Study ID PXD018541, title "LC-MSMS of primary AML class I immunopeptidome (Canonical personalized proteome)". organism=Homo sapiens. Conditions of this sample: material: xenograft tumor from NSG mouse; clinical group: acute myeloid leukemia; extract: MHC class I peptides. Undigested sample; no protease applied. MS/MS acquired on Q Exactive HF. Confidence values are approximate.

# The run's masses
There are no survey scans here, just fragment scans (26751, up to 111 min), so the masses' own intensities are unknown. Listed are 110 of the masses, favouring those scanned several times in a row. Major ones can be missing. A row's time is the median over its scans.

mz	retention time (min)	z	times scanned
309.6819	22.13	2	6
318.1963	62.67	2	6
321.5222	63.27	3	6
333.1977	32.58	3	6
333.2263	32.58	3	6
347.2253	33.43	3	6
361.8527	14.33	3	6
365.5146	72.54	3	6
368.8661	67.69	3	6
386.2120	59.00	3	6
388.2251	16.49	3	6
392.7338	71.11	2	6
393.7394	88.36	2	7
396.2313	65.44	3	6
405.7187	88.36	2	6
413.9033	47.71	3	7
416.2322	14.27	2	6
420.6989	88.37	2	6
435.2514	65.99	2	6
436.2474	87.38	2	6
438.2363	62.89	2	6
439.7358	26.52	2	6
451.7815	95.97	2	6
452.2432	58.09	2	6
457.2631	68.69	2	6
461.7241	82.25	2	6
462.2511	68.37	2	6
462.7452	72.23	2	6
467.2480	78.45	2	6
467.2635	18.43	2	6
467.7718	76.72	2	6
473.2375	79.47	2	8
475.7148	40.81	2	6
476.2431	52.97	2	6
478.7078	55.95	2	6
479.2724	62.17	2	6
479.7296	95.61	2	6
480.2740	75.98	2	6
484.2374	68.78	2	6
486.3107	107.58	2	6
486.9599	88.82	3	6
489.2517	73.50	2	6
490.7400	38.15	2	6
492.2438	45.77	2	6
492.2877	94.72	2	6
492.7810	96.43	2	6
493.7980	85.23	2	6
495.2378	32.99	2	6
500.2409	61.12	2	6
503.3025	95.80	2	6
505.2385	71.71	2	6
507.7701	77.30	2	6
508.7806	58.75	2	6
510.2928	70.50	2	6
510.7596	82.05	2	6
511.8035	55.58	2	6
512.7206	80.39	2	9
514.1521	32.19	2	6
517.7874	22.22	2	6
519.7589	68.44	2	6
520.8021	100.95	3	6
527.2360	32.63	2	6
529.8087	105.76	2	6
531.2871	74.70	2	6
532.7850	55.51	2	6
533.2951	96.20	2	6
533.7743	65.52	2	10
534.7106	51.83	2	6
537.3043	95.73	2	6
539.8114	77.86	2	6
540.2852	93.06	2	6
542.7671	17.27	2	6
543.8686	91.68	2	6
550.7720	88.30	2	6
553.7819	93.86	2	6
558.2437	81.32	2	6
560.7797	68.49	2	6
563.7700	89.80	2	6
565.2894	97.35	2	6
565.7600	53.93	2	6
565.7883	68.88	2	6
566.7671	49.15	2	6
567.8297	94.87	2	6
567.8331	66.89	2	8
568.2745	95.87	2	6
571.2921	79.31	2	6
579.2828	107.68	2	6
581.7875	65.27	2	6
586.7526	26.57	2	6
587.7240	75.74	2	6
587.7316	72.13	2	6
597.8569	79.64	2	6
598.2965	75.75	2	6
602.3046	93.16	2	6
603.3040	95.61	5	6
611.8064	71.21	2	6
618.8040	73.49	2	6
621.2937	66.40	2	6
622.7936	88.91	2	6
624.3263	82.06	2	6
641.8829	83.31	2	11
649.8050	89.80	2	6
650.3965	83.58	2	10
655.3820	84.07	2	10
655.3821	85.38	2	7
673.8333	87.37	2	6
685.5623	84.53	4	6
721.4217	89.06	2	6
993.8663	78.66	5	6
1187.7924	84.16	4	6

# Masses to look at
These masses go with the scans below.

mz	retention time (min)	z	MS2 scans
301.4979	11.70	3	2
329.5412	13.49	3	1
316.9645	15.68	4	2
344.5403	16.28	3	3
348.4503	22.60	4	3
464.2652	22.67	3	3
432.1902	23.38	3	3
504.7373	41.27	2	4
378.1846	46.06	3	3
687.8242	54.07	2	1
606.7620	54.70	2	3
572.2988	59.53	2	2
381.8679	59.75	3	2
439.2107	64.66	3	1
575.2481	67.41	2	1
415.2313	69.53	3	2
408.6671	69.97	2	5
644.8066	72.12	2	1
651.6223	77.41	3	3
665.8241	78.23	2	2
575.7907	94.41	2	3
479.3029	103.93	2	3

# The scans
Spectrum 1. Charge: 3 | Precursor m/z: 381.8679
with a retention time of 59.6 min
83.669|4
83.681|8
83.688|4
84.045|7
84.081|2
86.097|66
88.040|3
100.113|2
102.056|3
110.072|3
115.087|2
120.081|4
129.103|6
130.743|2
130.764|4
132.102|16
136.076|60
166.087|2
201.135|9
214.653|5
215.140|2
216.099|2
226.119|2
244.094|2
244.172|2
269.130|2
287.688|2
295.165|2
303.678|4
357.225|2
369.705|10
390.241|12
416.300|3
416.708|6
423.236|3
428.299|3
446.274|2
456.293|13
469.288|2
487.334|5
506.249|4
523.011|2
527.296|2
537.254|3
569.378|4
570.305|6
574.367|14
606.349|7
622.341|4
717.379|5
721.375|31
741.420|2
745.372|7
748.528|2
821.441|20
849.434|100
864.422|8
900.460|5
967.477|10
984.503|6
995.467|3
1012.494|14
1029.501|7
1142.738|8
ID: NEHRIAQYL
Est. probability: 0.99
Interpreted peaks: 132.102: y1, 295.165: y2, 244.094: b2, 537.254: b4, 269.130: b4²⁺, 721.375: b6, 849.434: b7, 1012.494: b8, 416.708: b7-NH3²⁺, 995.467: b8-NH3, 216.099: a2, 821.441: a7, 984.503: a8, 469.288: internal RIAQ, 84.045: imm E-H2O, 86.097: imm L/I, 102.056: imm E, 110.072: imm H, 136.076: imm Y

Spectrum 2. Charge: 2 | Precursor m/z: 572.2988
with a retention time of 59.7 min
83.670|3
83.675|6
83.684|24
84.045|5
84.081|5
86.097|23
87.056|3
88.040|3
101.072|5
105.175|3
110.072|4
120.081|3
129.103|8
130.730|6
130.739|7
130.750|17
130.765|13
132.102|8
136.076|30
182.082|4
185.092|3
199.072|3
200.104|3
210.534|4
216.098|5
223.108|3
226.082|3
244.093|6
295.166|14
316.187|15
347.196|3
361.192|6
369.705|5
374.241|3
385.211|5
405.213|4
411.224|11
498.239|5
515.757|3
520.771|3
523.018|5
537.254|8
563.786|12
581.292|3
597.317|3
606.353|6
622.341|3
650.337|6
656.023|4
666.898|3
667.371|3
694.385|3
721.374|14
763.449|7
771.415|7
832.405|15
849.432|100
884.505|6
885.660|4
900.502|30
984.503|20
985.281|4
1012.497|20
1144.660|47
Same neutral mass as scan 1, in a different charge state and at about the same time. The peaks in common include that scan's b2, b4, b6, b7, b8, y1 and y2.
ID: NEHRIAQYL
Est. probability: 0.99
Interpreted peaks: 132.102: y1, 295.166: y2, 763.449: y6, 900.502: y7, 244.093: b2, 537.254: b4, 650.337: b5, 721.374: b6, 361.192: b6²⁺, 849.432: b7, 1012.497: b8, 405.213: y3-H2O, 226.082: b2-H2O, 832.405: b7-NH3, 498.239: b8-NH3²⁺, 87.056: a1, 216.098: a2, 622.341: a5, 984.503: a8, 563.786: precursor-NH3²⁺, 200.104: internal AQ, 84.045: imm E-H2O, 86.097: imm L/I, 101.072: imm Q, 110.072: imm H, 136.076: imm Y

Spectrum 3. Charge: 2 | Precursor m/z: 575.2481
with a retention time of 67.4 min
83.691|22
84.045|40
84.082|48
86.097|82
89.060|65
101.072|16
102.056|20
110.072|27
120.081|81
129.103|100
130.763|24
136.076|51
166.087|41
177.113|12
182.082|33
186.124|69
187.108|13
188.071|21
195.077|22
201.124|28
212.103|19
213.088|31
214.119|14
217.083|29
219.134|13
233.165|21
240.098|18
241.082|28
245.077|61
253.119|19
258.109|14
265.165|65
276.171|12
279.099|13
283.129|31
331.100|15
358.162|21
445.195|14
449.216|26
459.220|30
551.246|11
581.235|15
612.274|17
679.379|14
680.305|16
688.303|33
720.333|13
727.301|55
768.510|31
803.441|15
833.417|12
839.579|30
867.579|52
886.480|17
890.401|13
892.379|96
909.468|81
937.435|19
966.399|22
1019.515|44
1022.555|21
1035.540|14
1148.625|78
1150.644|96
ID: QEPDVHYDF
Est. probability: 0.99
Interpreted peaks: 166.087: y1, 581.235: y4, 680.305: y5, 892.379: y7, 258.109: b2, 240.098: b2-H2O, 241.082: b2-NH3, 551.246: b5-H2O, 688.303: b6-H2O, 966.399: b8-H2O, 101.072: a1, 449.216: internal PDVH, 612.274: internal PDVHY, 727.301: internal PDVHYD, 84.045: imm E-H2O, 102.056: imm E, 110.072: imm H, 120.081: imm F, 136.076: imm Y

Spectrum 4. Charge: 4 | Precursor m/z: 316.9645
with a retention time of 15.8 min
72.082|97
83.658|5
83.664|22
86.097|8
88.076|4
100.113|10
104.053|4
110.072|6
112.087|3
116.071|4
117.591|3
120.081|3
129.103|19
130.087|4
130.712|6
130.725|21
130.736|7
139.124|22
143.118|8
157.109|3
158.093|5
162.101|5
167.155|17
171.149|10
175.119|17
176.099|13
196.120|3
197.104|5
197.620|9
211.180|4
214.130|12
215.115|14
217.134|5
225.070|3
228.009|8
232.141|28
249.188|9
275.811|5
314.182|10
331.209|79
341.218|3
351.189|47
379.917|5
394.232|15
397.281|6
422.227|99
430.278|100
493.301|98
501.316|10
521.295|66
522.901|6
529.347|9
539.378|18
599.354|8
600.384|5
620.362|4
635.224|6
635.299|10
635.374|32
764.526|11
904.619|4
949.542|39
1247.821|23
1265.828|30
ID: RRILPKPTRK
Est. probability: 0.85
Lower-ranked matches: another sequence or form, 0.15
Interpreted peaks: 501.316: y4, 157.109: b2²⁺, 539.378: b4, 764.526: b6, 129.103: y1-H2O, 130.087: y1-NH3, 86.097: imm L/I, 112.087: imm R-NH3
Likely also present: GRHAVVVGR, charge 3, m/z 317.53; its peaks: 175.119: y1, 214.130: b2, 232.141: y2, 331.209: y3, 351.189: b3, 422.227: b4, 430.278: y4, 521.295: b5, 529.347: y5, 600.384: y6, 620.362: b6

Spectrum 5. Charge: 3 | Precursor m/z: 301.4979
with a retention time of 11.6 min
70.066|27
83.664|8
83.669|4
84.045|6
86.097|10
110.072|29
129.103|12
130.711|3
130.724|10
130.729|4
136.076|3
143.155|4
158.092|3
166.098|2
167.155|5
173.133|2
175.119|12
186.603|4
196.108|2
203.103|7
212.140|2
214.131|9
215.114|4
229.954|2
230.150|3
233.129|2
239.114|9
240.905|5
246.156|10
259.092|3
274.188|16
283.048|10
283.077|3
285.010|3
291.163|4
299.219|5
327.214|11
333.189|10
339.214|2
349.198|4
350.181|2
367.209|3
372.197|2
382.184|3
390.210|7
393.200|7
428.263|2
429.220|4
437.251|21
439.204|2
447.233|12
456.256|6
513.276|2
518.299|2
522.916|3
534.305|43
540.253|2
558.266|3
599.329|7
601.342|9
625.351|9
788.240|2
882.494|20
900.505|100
ID: GRLEGGSAR
Est. probability: 0.98
Interpreted peaks: 175.119: y1, 246.156: y2, 333.189: y3, 390.210: y4, 447.233: y5, 214.131: b2, 327.214: b3, 456.256: b4, 513.276: b5, 158.092: y1-NH3, 372.197: y4-H2O, 186.603: y4-H2O²⁺, 429.220: y5-H2O, 215.114: y5-H2O²⁺, 558.266: y6-H2O, 299.219: a3, 428.263: a4, 84.045: imm E-H2O, 86.097: imm L/I

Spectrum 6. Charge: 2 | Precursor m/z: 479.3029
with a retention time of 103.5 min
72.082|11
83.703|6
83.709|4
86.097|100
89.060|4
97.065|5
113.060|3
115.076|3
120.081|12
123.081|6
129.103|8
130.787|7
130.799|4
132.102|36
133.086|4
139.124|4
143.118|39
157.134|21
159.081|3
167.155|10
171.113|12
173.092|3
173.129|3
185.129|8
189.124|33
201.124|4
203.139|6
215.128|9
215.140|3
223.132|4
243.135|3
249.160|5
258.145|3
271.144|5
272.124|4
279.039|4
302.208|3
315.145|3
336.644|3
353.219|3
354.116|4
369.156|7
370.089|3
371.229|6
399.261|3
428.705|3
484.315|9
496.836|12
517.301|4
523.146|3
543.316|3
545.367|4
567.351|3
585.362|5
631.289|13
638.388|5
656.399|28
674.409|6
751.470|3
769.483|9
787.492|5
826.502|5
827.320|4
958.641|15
ID: KEILTALGL
Est. probability: 0.99
Interpreted peaks: 132.102: y1, 189.124: y2, 302.208: y3, 258.145: b2, 371.229: b3, 484.315: b4, 585.362: b5, 656.399: b6, 769.483: b7, 826.502: b8, 171.113: y2-H2O, 353.219: b3-H2O, 567.351: b5-H2O, 638.388: b6-H2O, 751.470: b7-H2O, 157.134: internal AL-CO, 173.092: internal TA, 185.129: internal AL, 215.140: internal LT, 243.135: internal EI, 399.261: internal ILTA, 86.097: imm L/I

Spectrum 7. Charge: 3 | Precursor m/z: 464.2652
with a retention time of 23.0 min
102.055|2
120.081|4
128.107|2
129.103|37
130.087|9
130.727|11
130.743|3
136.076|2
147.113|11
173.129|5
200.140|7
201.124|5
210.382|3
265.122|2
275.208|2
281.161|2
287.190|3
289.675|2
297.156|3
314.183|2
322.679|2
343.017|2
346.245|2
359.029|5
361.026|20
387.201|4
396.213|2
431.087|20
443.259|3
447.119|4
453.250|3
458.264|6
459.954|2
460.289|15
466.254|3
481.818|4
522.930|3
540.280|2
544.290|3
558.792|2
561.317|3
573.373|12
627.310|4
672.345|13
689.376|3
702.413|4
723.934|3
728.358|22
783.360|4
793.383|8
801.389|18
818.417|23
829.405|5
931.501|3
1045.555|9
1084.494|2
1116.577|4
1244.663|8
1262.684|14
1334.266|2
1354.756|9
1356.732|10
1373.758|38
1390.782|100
ID: KRFEQEINAKK
Est. probability: 0.99
Interpreted peaks: 147.113: y1, 275.208: y2, 346.245: y3, 460.289: y4, 573.373: y5, 287.190: y5²⁺, 702.413: y6, 1262.684: y10, 561.317: b4, 281.161: b4²⁺, 689.376: b5, 818.417: b6, 931.501: b7, 466.254: b7²⁺, 1116.577: b9, 558.792: b9²⁺, 129.103: y1-H2O, 130.087: y1-NH3, 443.259: y4-NH3, 544.290: b4-NH3, 672.345: b5-NH3, 801.389: b6-NH3, 458.264: precursor-H2O³⁺, 1390.782: precursor, 314.183: internal NAK, 102.055: imm E, 120.081: imm F

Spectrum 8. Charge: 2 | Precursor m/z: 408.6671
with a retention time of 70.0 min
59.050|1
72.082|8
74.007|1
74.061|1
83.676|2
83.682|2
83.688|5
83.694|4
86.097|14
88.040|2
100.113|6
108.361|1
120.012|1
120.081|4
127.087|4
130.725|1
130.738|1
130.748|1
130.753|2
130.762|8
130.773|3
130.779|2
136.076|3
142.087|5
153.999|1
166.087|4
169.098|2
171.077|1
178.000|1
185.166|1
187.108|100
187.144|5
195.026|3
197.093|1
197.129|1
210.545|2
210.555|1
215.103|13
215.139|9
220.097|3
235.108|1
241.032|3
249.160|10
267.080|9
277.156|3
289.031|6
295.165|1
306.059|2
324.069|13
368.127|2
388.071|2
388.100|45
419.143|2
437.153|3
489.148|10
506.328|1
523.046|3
ID: no peptide assigned

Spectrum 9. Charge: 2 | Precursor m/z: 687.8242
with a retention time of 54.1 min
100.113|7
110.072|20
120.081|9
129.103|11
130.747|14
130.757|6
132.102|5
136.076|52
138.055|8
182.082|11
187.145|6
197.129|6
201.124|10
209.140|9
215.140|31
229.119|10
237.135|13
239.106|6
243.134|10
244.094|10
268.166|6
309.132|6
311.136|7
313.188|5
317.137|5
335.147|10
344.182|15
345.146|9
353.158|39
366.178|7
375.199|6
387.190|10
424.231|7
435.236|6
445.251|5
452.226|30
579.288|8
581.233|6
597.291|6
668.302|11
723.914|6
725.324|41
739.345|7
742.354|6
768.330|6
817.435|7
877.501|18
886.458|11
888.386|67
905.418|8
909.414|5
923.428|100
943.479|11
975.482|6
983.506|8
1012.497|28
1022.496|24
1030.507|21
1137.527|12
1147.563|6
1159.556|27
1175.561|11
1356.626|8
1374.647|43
ID: NTHVPSHLGSYY
Est. probability: 0.99
Interpreted peaks: 182.082: y1, 345.146: y2, 739.345: y6, 923.428: y8, 1022.496: y9, 1159.556: y10, 353.158: b3, 452.226: b4, 387.190: b7²⁺, 886.458: b8, 943.479: b9, 1030.507: b10, 597.291: b11²⁺, 905.418: y8-H2O, 335.147: b3-H2O, 1012.497: b10-H2O, 1175.561: b11-H2O, 424.231: a4, 1374.647: precursor, 197.129: internal VP, 209.140: internal HV-CO, 237.135: internal HV, 435.236: internal THVP, 579.288: internal PSHLGS, 110.072: imm H, 136.076: imm Y

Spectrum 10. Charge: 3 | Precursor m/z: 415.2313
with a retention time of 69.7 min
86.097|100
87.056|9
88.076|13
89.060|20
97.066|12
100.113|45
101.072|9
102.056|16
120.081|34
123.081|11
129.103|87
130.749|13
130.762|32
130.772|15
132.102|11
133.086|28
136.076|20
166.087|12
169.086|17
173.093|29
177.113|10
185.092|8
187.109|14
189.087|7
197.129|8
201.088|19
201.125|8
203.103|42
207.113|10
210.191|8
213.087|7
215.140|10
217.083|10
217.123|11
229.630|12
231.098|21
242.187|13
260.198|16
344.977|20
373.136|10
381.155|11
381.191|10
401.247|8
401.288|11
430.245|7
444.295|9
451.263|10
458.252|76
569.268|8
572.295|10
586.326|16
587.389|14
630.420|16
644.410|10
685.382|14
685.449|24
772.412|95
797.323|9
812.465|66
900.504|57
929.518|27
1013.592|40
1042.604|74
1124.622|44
ID: TELKSLNPRW
Est. probability: 0.99
Interpreted peaks: 458.252: y3, 229.630: y3²⁺, 572.295: y4, 685.382: y5, 772.412: y6, 900.504: y7, 1013.592: y8, 231.098: b2, 1124.622: y9-H2O, 213.087: b2-H2O, 203.103: a2, 86.097: imm L/I, 87.056: imm N, 102.056: imm E

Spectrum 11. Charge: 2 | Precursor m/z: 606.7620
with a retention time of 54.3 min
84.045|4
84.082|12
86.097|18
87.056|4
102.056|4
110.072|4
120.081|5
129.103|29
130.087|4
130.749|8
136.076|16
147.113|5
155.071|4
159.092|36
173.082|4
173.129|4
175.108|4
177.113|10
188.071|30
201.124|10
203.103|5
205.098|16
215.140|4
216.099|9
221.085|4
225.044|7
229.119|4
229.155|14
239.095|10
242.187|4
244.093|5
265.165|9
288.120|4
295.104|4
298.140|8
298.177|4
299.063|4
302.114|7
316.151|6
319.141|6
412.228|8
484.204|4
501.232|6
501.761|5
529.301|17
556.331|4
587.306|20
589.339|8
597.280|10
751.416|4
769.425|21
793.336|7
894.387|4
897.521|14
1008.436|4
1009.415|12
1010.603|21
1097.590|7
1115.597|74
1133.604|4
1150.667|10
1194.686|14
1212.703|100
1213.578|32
ID: NEKEYETNW
Est. probability: 0.99
Interpreted peaks: 205.098: y1, 319.141: y2, 244.093: b2, 501.232: b4, 793.336: b6, 894.387: b7, 1008.436: b8, 302.114: y2-NH3, 484.204: b4-NH3, 87.056: a1, 216.099: a2, 84.045: imm E-H2O, 84.082: imm K-NH3, 102.056: imm E, 136.076: imm Y, 159.092: imm W

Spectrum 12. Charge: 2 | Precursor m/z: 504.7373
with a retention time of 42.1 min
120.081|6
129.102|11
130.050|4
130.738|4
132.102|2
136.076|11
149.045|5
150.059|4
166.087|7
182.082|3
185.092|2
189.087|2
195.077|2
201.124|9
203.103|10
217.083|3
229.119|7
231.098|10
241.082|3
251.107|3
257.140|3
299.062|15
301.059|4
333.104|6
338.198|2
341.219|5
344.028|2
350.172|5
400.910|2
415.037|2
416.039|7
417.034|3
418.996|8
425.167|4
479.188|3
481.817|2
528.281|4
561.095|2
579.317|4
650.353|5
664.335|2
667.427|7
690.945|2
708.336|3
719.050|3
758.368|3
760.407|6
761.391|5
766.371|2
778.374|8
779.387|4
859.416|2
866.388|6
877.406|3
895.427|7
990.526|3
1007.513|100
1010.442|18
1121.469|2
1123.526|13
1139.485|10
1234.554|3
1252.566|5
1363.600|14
ID: TENGDKITM
Est. probability: 0.90
Interpreted peaks: 150.059: y1, 251.107: y2, 664.335: y6, 778.374: y7, 231.098: b2, 758.368: b7, 859.416: b8, 203.103: a2

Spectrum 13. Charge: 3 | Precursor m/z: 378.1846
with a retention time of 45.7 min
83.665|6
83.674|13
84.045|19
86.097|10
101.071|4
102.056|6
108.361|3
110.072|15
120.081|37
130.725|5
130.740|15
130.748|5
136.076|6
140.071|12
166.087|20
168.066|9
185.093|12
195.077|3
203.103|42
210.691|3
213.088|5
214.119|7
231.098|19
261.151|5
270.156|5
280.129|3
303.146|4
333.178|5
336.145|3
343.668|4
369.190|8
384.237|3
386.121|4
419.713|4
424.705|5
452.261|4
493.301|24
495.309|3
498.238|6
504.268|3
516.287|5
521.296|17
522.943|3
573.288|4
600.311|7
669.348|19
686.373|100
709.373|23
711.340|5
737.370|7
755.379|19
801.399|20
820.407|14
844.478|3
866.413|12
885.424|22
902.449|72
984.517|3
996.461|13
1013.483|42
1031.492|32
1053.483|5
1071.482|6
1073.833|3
ID: TETDLRNHF
Est. probability: 0.99
Interpreted peaks: 166.087: y1, 303.146: y2, 573.288: y4, 686.373: y5, 801.399: y6, 902.449: y7, 1031.492: y8, 231.098: b2, 669.348: y5-NH3, 885.424: y7-NH3, 1013.483: y8-H2O, 213.088: b2-H2O, 203.103: a2, 384.237: internal LRN, 521.296: internal LRNH, 84.045: imm E-H2O, 86.097: imm L/I, 102.056: imm E, 110.072: imm H, 120.081: imm F

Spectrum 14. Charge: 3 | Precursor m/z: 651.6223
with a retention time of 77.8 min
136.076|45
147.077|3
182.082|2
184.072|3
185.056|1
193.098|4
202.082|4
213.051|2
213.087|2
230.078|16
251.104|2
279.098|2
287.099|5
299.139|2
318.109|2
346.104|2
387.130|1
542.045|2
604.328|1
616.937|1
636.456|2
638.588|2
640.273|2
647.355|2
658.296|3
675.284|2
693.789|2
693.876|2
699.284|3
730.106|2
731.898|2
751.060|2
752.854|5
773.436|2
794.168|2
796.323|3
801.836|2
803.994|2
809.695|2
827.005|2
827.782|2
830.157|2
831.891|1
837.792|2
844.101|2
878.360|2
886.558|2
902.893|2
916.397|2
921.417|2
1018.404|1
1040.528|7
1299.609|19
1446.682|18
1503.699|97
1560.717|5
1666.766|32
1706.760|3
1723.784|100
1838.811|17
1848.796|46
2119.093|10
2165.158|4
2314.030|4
ID: NDGYGFGSDRFGRDLNY
Est. probability: 0.99
Interpreted peaks: 182.082: y1, 1040.528: y8, 1299.609: y11, 1446.682: y12, 1503.699: y13, 1666.766: y14, 1723.784: y15, 1838.811: y16, 230.078: b2, 287.099: b3, 279.098: y2-NH3, 1706.760: y15-NH3, 213.051: b2-NH3, 202.082: a2, 136.076: imm Y

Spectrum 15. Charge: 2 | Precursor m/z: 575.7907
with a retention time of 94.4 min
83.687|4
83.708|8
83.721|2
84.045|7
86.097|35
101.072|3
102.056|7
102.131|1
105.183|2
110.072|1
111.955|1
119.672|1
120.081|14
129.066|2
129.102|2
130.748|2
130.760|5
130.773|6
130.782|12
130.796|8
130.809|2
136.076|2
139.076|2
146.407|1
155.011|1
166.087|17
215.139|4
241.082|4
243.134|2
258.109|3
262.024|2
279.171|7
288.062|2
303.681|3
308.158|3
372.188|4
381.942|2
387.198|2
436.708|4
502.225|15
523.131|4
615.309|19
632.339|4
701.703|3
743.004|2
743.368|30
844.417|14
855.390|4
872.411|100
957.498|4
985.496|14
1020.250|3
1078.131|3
ID: RETDLQELF
Est. probability: 0.90
Interpreted peaks: 166.087: y1, 279.171: y2, 387.198: b3, 502.225: b4, 615.309: b5, 308.158: b5²⁺, 743.368: b6, 372.188: b6²⁺, 872.411: b7, 436.708: b7²⁺, 985.496: b8, 855.390: b7-NH3, 844.417: a7, 957.498: a8, 215.139: internal EL-CO, 243.134: internal EL, 258.109: internal QE, 84.045: imm E-H2O, 86.097: imm L/I, 101.072: imm Q, 102.056: imm E, 120.081: imm F

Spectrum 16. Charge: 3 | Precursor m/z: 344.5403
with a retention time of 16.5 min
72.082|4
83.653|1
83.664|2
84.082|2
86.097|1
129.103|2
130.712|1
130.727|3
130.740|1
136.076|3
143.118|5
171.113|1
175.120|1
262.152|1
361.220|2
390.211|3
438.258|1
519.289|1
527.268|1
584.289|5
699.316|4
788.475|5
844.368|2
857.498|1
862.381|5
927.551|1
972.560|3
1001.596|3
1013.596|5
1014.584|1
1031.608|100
ID: SRLRSAVSR
Est. probability: 0.85
Lower-ranked matches: another sequence or form, 0.15
Interpreted peaks: 175.120: y1, 262.152: y2, 361.220: y3, 519.289: y5, 788.475: y7, 857.498: b8, 927.551: y8-NH3, 1031.608: precursor, 72.082: imm V, 86.097: imm L/I

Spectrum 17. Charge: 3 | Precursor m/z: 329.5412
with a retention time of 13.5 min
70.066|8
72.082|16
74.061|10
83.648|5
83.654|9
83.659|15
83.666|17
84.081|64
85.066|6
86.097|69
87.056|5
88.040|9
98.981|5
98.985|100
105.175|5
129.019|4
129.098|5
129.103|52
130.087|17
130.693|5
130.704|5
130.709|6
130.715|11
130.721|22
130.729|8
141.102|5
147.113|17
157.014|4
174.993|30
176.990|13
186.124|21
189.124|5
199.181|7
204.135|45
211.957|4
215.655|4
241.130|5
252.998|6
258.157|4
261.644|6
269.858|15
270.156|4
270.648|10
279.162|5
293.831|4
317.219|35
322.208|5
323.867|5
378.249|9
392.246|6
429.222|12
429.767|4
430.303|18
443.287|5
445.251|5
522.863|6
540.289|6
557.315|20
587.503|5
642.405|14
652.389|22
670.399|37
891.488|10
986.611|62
ID: TRNGKIIGK
Est. probability: 0.99
Interpreted peaks: 147.113: y1, 74.061: y1²⁺, 204.135: y2, 317.219: y3, 430.303: y4, 215.655: y4²⁺, 443.287: y8²⁺, 258.157: b2, 429.222: b4, 557.315: b5, 279.162: b5²⁺, 670.399: b6, 392.246: b7²⁺, 129.103: y1-H2O, 130.087: y1-NH3, 186.124: y2-H2O, 241.130: b2-NH3, 540.289: b5-NH3, 270.156: b5-H2O²⁺, 270.648: b5-NH3²⁺, 652.389: b6-H2O, 642.405: a6, 323.867: precursor-NH3³⁺, 986.611: precursor, 84.081: imm K-NH3, 86.097: imm L/I, 87.056: imm N

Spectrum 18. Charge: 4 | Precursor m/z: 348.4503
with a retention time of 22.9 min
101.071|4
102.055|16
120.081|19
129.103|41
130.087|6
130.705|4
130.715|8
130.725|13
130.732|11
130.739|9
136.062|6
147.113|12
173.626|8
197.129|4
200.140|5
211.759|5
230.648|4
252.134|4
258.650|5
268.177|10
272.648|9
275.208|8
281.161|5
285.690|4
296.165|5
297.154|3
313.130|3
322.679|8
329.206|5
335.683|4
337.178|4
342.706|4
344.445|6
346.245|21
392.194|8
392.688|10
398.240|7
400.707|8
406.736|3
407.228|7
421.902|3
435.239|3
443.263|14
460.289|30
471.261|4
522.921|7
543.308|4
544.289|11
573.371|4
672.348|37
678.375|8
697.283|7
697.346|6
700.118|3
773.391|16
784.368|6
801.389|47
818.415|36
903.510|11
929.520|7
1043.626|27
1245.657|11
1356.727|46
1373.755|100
The same neutral mass as scan 7, at another charge and at about the same time. Shared peaks include scan 7's b4²⁺, b6, y1, y2, y3, y4 and y5.
ID: KRFEQEINAKK
Est. probability: 0.99
Interpreted peaks: 147.113: y1, 275.208: y2, 346.245: y3, 173.626: y3²⁺, 460.289: y4, 230.648: y4²⁺, 573.371: y5, 281.161: b4²⁺, 818.415: b6, 129.103: y1-H2O, 130.087: y1-NH3, 443.263: y4-NH3, 342.706: y6-H2O²⁺, 406.736: y7-H2O²⁺, 407.228: y7-NH3²⁺, 471.261: y8-H2O²⁺, 1245.657: y10-NH3, 268.177: b2-NH3, 543.308: b4-H2O, 544.289: b4-NH3, 272.648: b4-NH3²⁺, 672.348: b5-NH3, 801.389: b6-NH3, 400.707: b6-H2O²⁺, 200.140: internal AK, 101.071: imm Q, 102.055: imm E, 120.081: imm F

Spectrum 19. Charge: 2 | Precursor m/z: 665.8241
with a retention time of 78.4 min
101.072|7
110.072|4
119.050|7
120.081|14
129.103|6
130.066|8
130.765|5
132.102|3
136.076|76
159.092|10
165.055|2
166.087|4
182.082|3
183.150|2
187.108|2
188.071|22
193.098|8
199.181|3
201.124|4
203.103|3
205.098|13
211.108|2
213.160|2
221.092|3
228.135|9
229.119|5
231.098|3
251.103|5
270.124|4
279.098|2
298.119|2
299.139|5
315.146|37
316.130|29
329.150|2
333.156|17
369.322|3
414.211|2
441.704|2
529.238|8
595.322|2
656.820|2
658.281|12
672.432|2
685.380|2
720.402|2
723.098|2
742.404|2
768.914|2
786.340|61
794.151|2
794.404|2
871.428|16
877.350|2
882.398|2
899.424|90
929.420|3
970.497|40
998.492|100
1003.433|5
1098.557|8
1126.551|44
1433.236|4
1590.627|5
ID: REQDEQLVQW
Est. probability: 0.99
Interpreted peaks: 205.098: y1, 333.156: y2, 414.211: b3, 529.238: b4, 658.281: b5, 786.340: b6, 899.424: b7, 998.492: b8, 1126.551: b9, 315.146: y2-H2O, 316.130: y2-NH3, 882.398: b7-NH3, 441.704: b7-NH3²⁺, 871.428: a7, 970.497: a8, 1098.557: a9, 656.820: precursor-H2O²⁺, 213.160: internal LV, 228.135: internal VQ, 101.072: imm Q, 159.092: imm W

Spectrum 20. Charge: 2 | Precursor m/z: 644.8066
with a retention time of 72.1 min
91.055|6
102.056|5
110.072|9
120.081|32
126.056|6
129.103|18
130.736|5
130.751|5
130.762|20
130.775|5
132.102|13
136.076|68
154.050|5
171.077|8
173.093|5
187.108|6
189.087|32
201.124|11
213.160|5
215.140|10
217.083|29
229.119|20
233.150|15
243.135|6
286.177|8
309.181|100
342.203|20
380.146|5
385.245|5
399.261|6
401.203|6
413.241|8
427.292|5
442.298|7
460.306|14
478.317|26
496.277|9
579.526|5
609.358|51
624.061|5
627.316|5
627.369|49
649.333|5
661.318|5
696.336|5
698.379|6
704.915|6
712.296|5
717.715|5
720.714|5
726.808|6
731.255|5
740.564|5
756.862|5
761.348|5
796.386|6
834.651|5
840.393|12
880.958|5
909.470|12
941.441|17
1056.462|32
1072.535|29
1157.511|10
ID: SEYLRYEDTL
Est. probability: 0.99
Interpreted peaks: 132.102: y1, 233.150: y2, 796.386: y6, 909.470: y7, 1072.535: y8, 217.083: b2, 380.146: b3, 649.333: b5, 941.441: b7, 1056.462: b8, 1157.511: b9, 215.140: y2-H2O, 189.087: a2, 102.056: imm E, 136.076: imm Y

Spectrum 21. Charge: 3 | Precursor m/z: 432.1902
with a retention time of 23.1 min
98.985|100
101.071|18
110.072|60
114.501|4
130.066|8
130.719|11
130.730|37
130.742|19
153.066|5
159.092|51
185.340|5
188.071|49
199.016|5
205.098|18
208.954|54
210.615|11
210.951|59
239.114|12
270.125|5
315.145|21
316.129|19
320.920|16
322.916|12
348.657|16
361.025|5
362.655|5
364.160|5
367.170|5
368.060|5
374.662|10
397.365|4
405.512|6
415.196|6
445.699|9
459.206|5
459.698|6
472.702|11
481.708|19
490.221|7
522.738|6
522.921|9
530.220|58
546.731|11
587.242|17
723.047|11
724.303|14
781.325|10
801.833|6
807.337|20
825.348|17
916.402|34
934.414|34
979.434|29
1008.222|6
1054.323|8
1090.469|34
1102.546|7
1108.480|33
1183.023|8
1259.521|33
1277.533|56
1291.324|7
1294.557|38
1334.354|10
ID: REEDGHTHQW
Est. probability: 0.99
Interpreted peaks: 205.098: y1, 415.196: b3, 530.220: b4, 587.242: b5, 724.303: b6, 362.655: b6²⁺, 825.348: b7, 481.708: b8²⁺, 1090.469: b9, 315.145: y2-H2O, 316.129: y2-NH3, 374.662: y6-NH3²⁺, 807.337: b7-H2O, 472.702: b8-H2O²⁺, 1294.557: precursor, 367.170: internal THQ, 101.071: imm Q, 110.072: imm H, 159.092: imm W

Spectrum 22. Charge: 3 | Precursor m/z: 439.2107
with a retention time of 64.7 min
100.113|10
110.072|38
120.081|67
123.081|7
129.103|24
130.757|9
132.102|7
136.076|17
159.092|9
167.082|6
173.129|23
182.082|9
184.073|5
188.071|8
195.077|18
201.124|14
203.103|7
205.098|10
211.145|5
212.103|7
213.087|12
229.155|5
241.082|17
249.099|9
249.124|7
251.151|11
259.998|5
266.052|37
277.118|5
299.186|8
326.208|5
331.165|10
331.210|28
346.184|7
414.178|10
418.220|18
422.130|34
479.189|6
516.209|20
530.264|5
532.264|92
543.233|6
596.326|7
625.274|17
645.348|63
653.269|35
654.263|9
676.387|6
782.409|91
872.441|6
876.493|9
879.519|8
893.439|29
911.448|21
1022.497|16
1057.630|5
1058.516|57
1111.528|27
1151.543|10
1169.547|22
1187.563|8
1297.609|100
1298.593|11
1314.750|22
ID: QEFEHINGRW
Est. probability: 0.99
Interpreted peaks: 205.098: y1, 418.220: y3, 532.264: y4, 645.348: y5, 782.409: y6, 911.448: y7, 1058.516: y8, 1187.563: y9, 1111.528: b9, 893.439: y7-H2O, 1169.547: y9-H2O, 241.082: b2-NH3, 516.209: b4-H2O, 653.269: b5-H2O, 249.124: internal EF-CO, 251.151: internal HI, 277.118: internal EF, 414.178: internal FEH, 110.072: imm H, 120.081: imm F, 159.092: imm W

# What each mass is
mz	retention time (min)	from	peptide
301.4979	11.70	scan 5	GRLEGGSAR
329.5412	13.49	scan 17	TRNGKIIGK
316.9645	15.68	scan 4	RRILPKPTRK
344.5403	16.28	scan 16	SRLRSAVSR
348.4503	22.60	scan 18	KRFEQEINAKK
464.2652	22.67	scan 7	KRFEQEINAKK
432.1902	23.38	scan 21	REEDGHTHQW
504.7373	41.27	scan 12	TENGDKITM
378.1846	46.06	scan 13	TETDLRNHF
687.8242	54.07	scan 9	NTHVPSHLGSYY
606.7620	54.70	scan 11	NEKEYETNW
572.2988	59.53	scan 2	NEHRIAQYL
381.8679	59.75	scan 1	NEHRIAQYL
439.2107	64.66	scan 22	QEFEHINGRW
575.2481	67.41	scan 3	QEPDVHYDF
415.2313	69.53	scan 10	TELKSLNPRW
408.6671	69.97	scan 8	not assigned
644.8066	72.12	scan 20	SEYLRYEDTL
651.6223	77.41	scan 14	NDGYGFGSDRFGRDLNY
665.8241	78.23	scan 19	REQDEQLVQW
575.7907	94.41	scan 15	RETDLQELF
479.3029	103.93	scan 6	KEILTALGL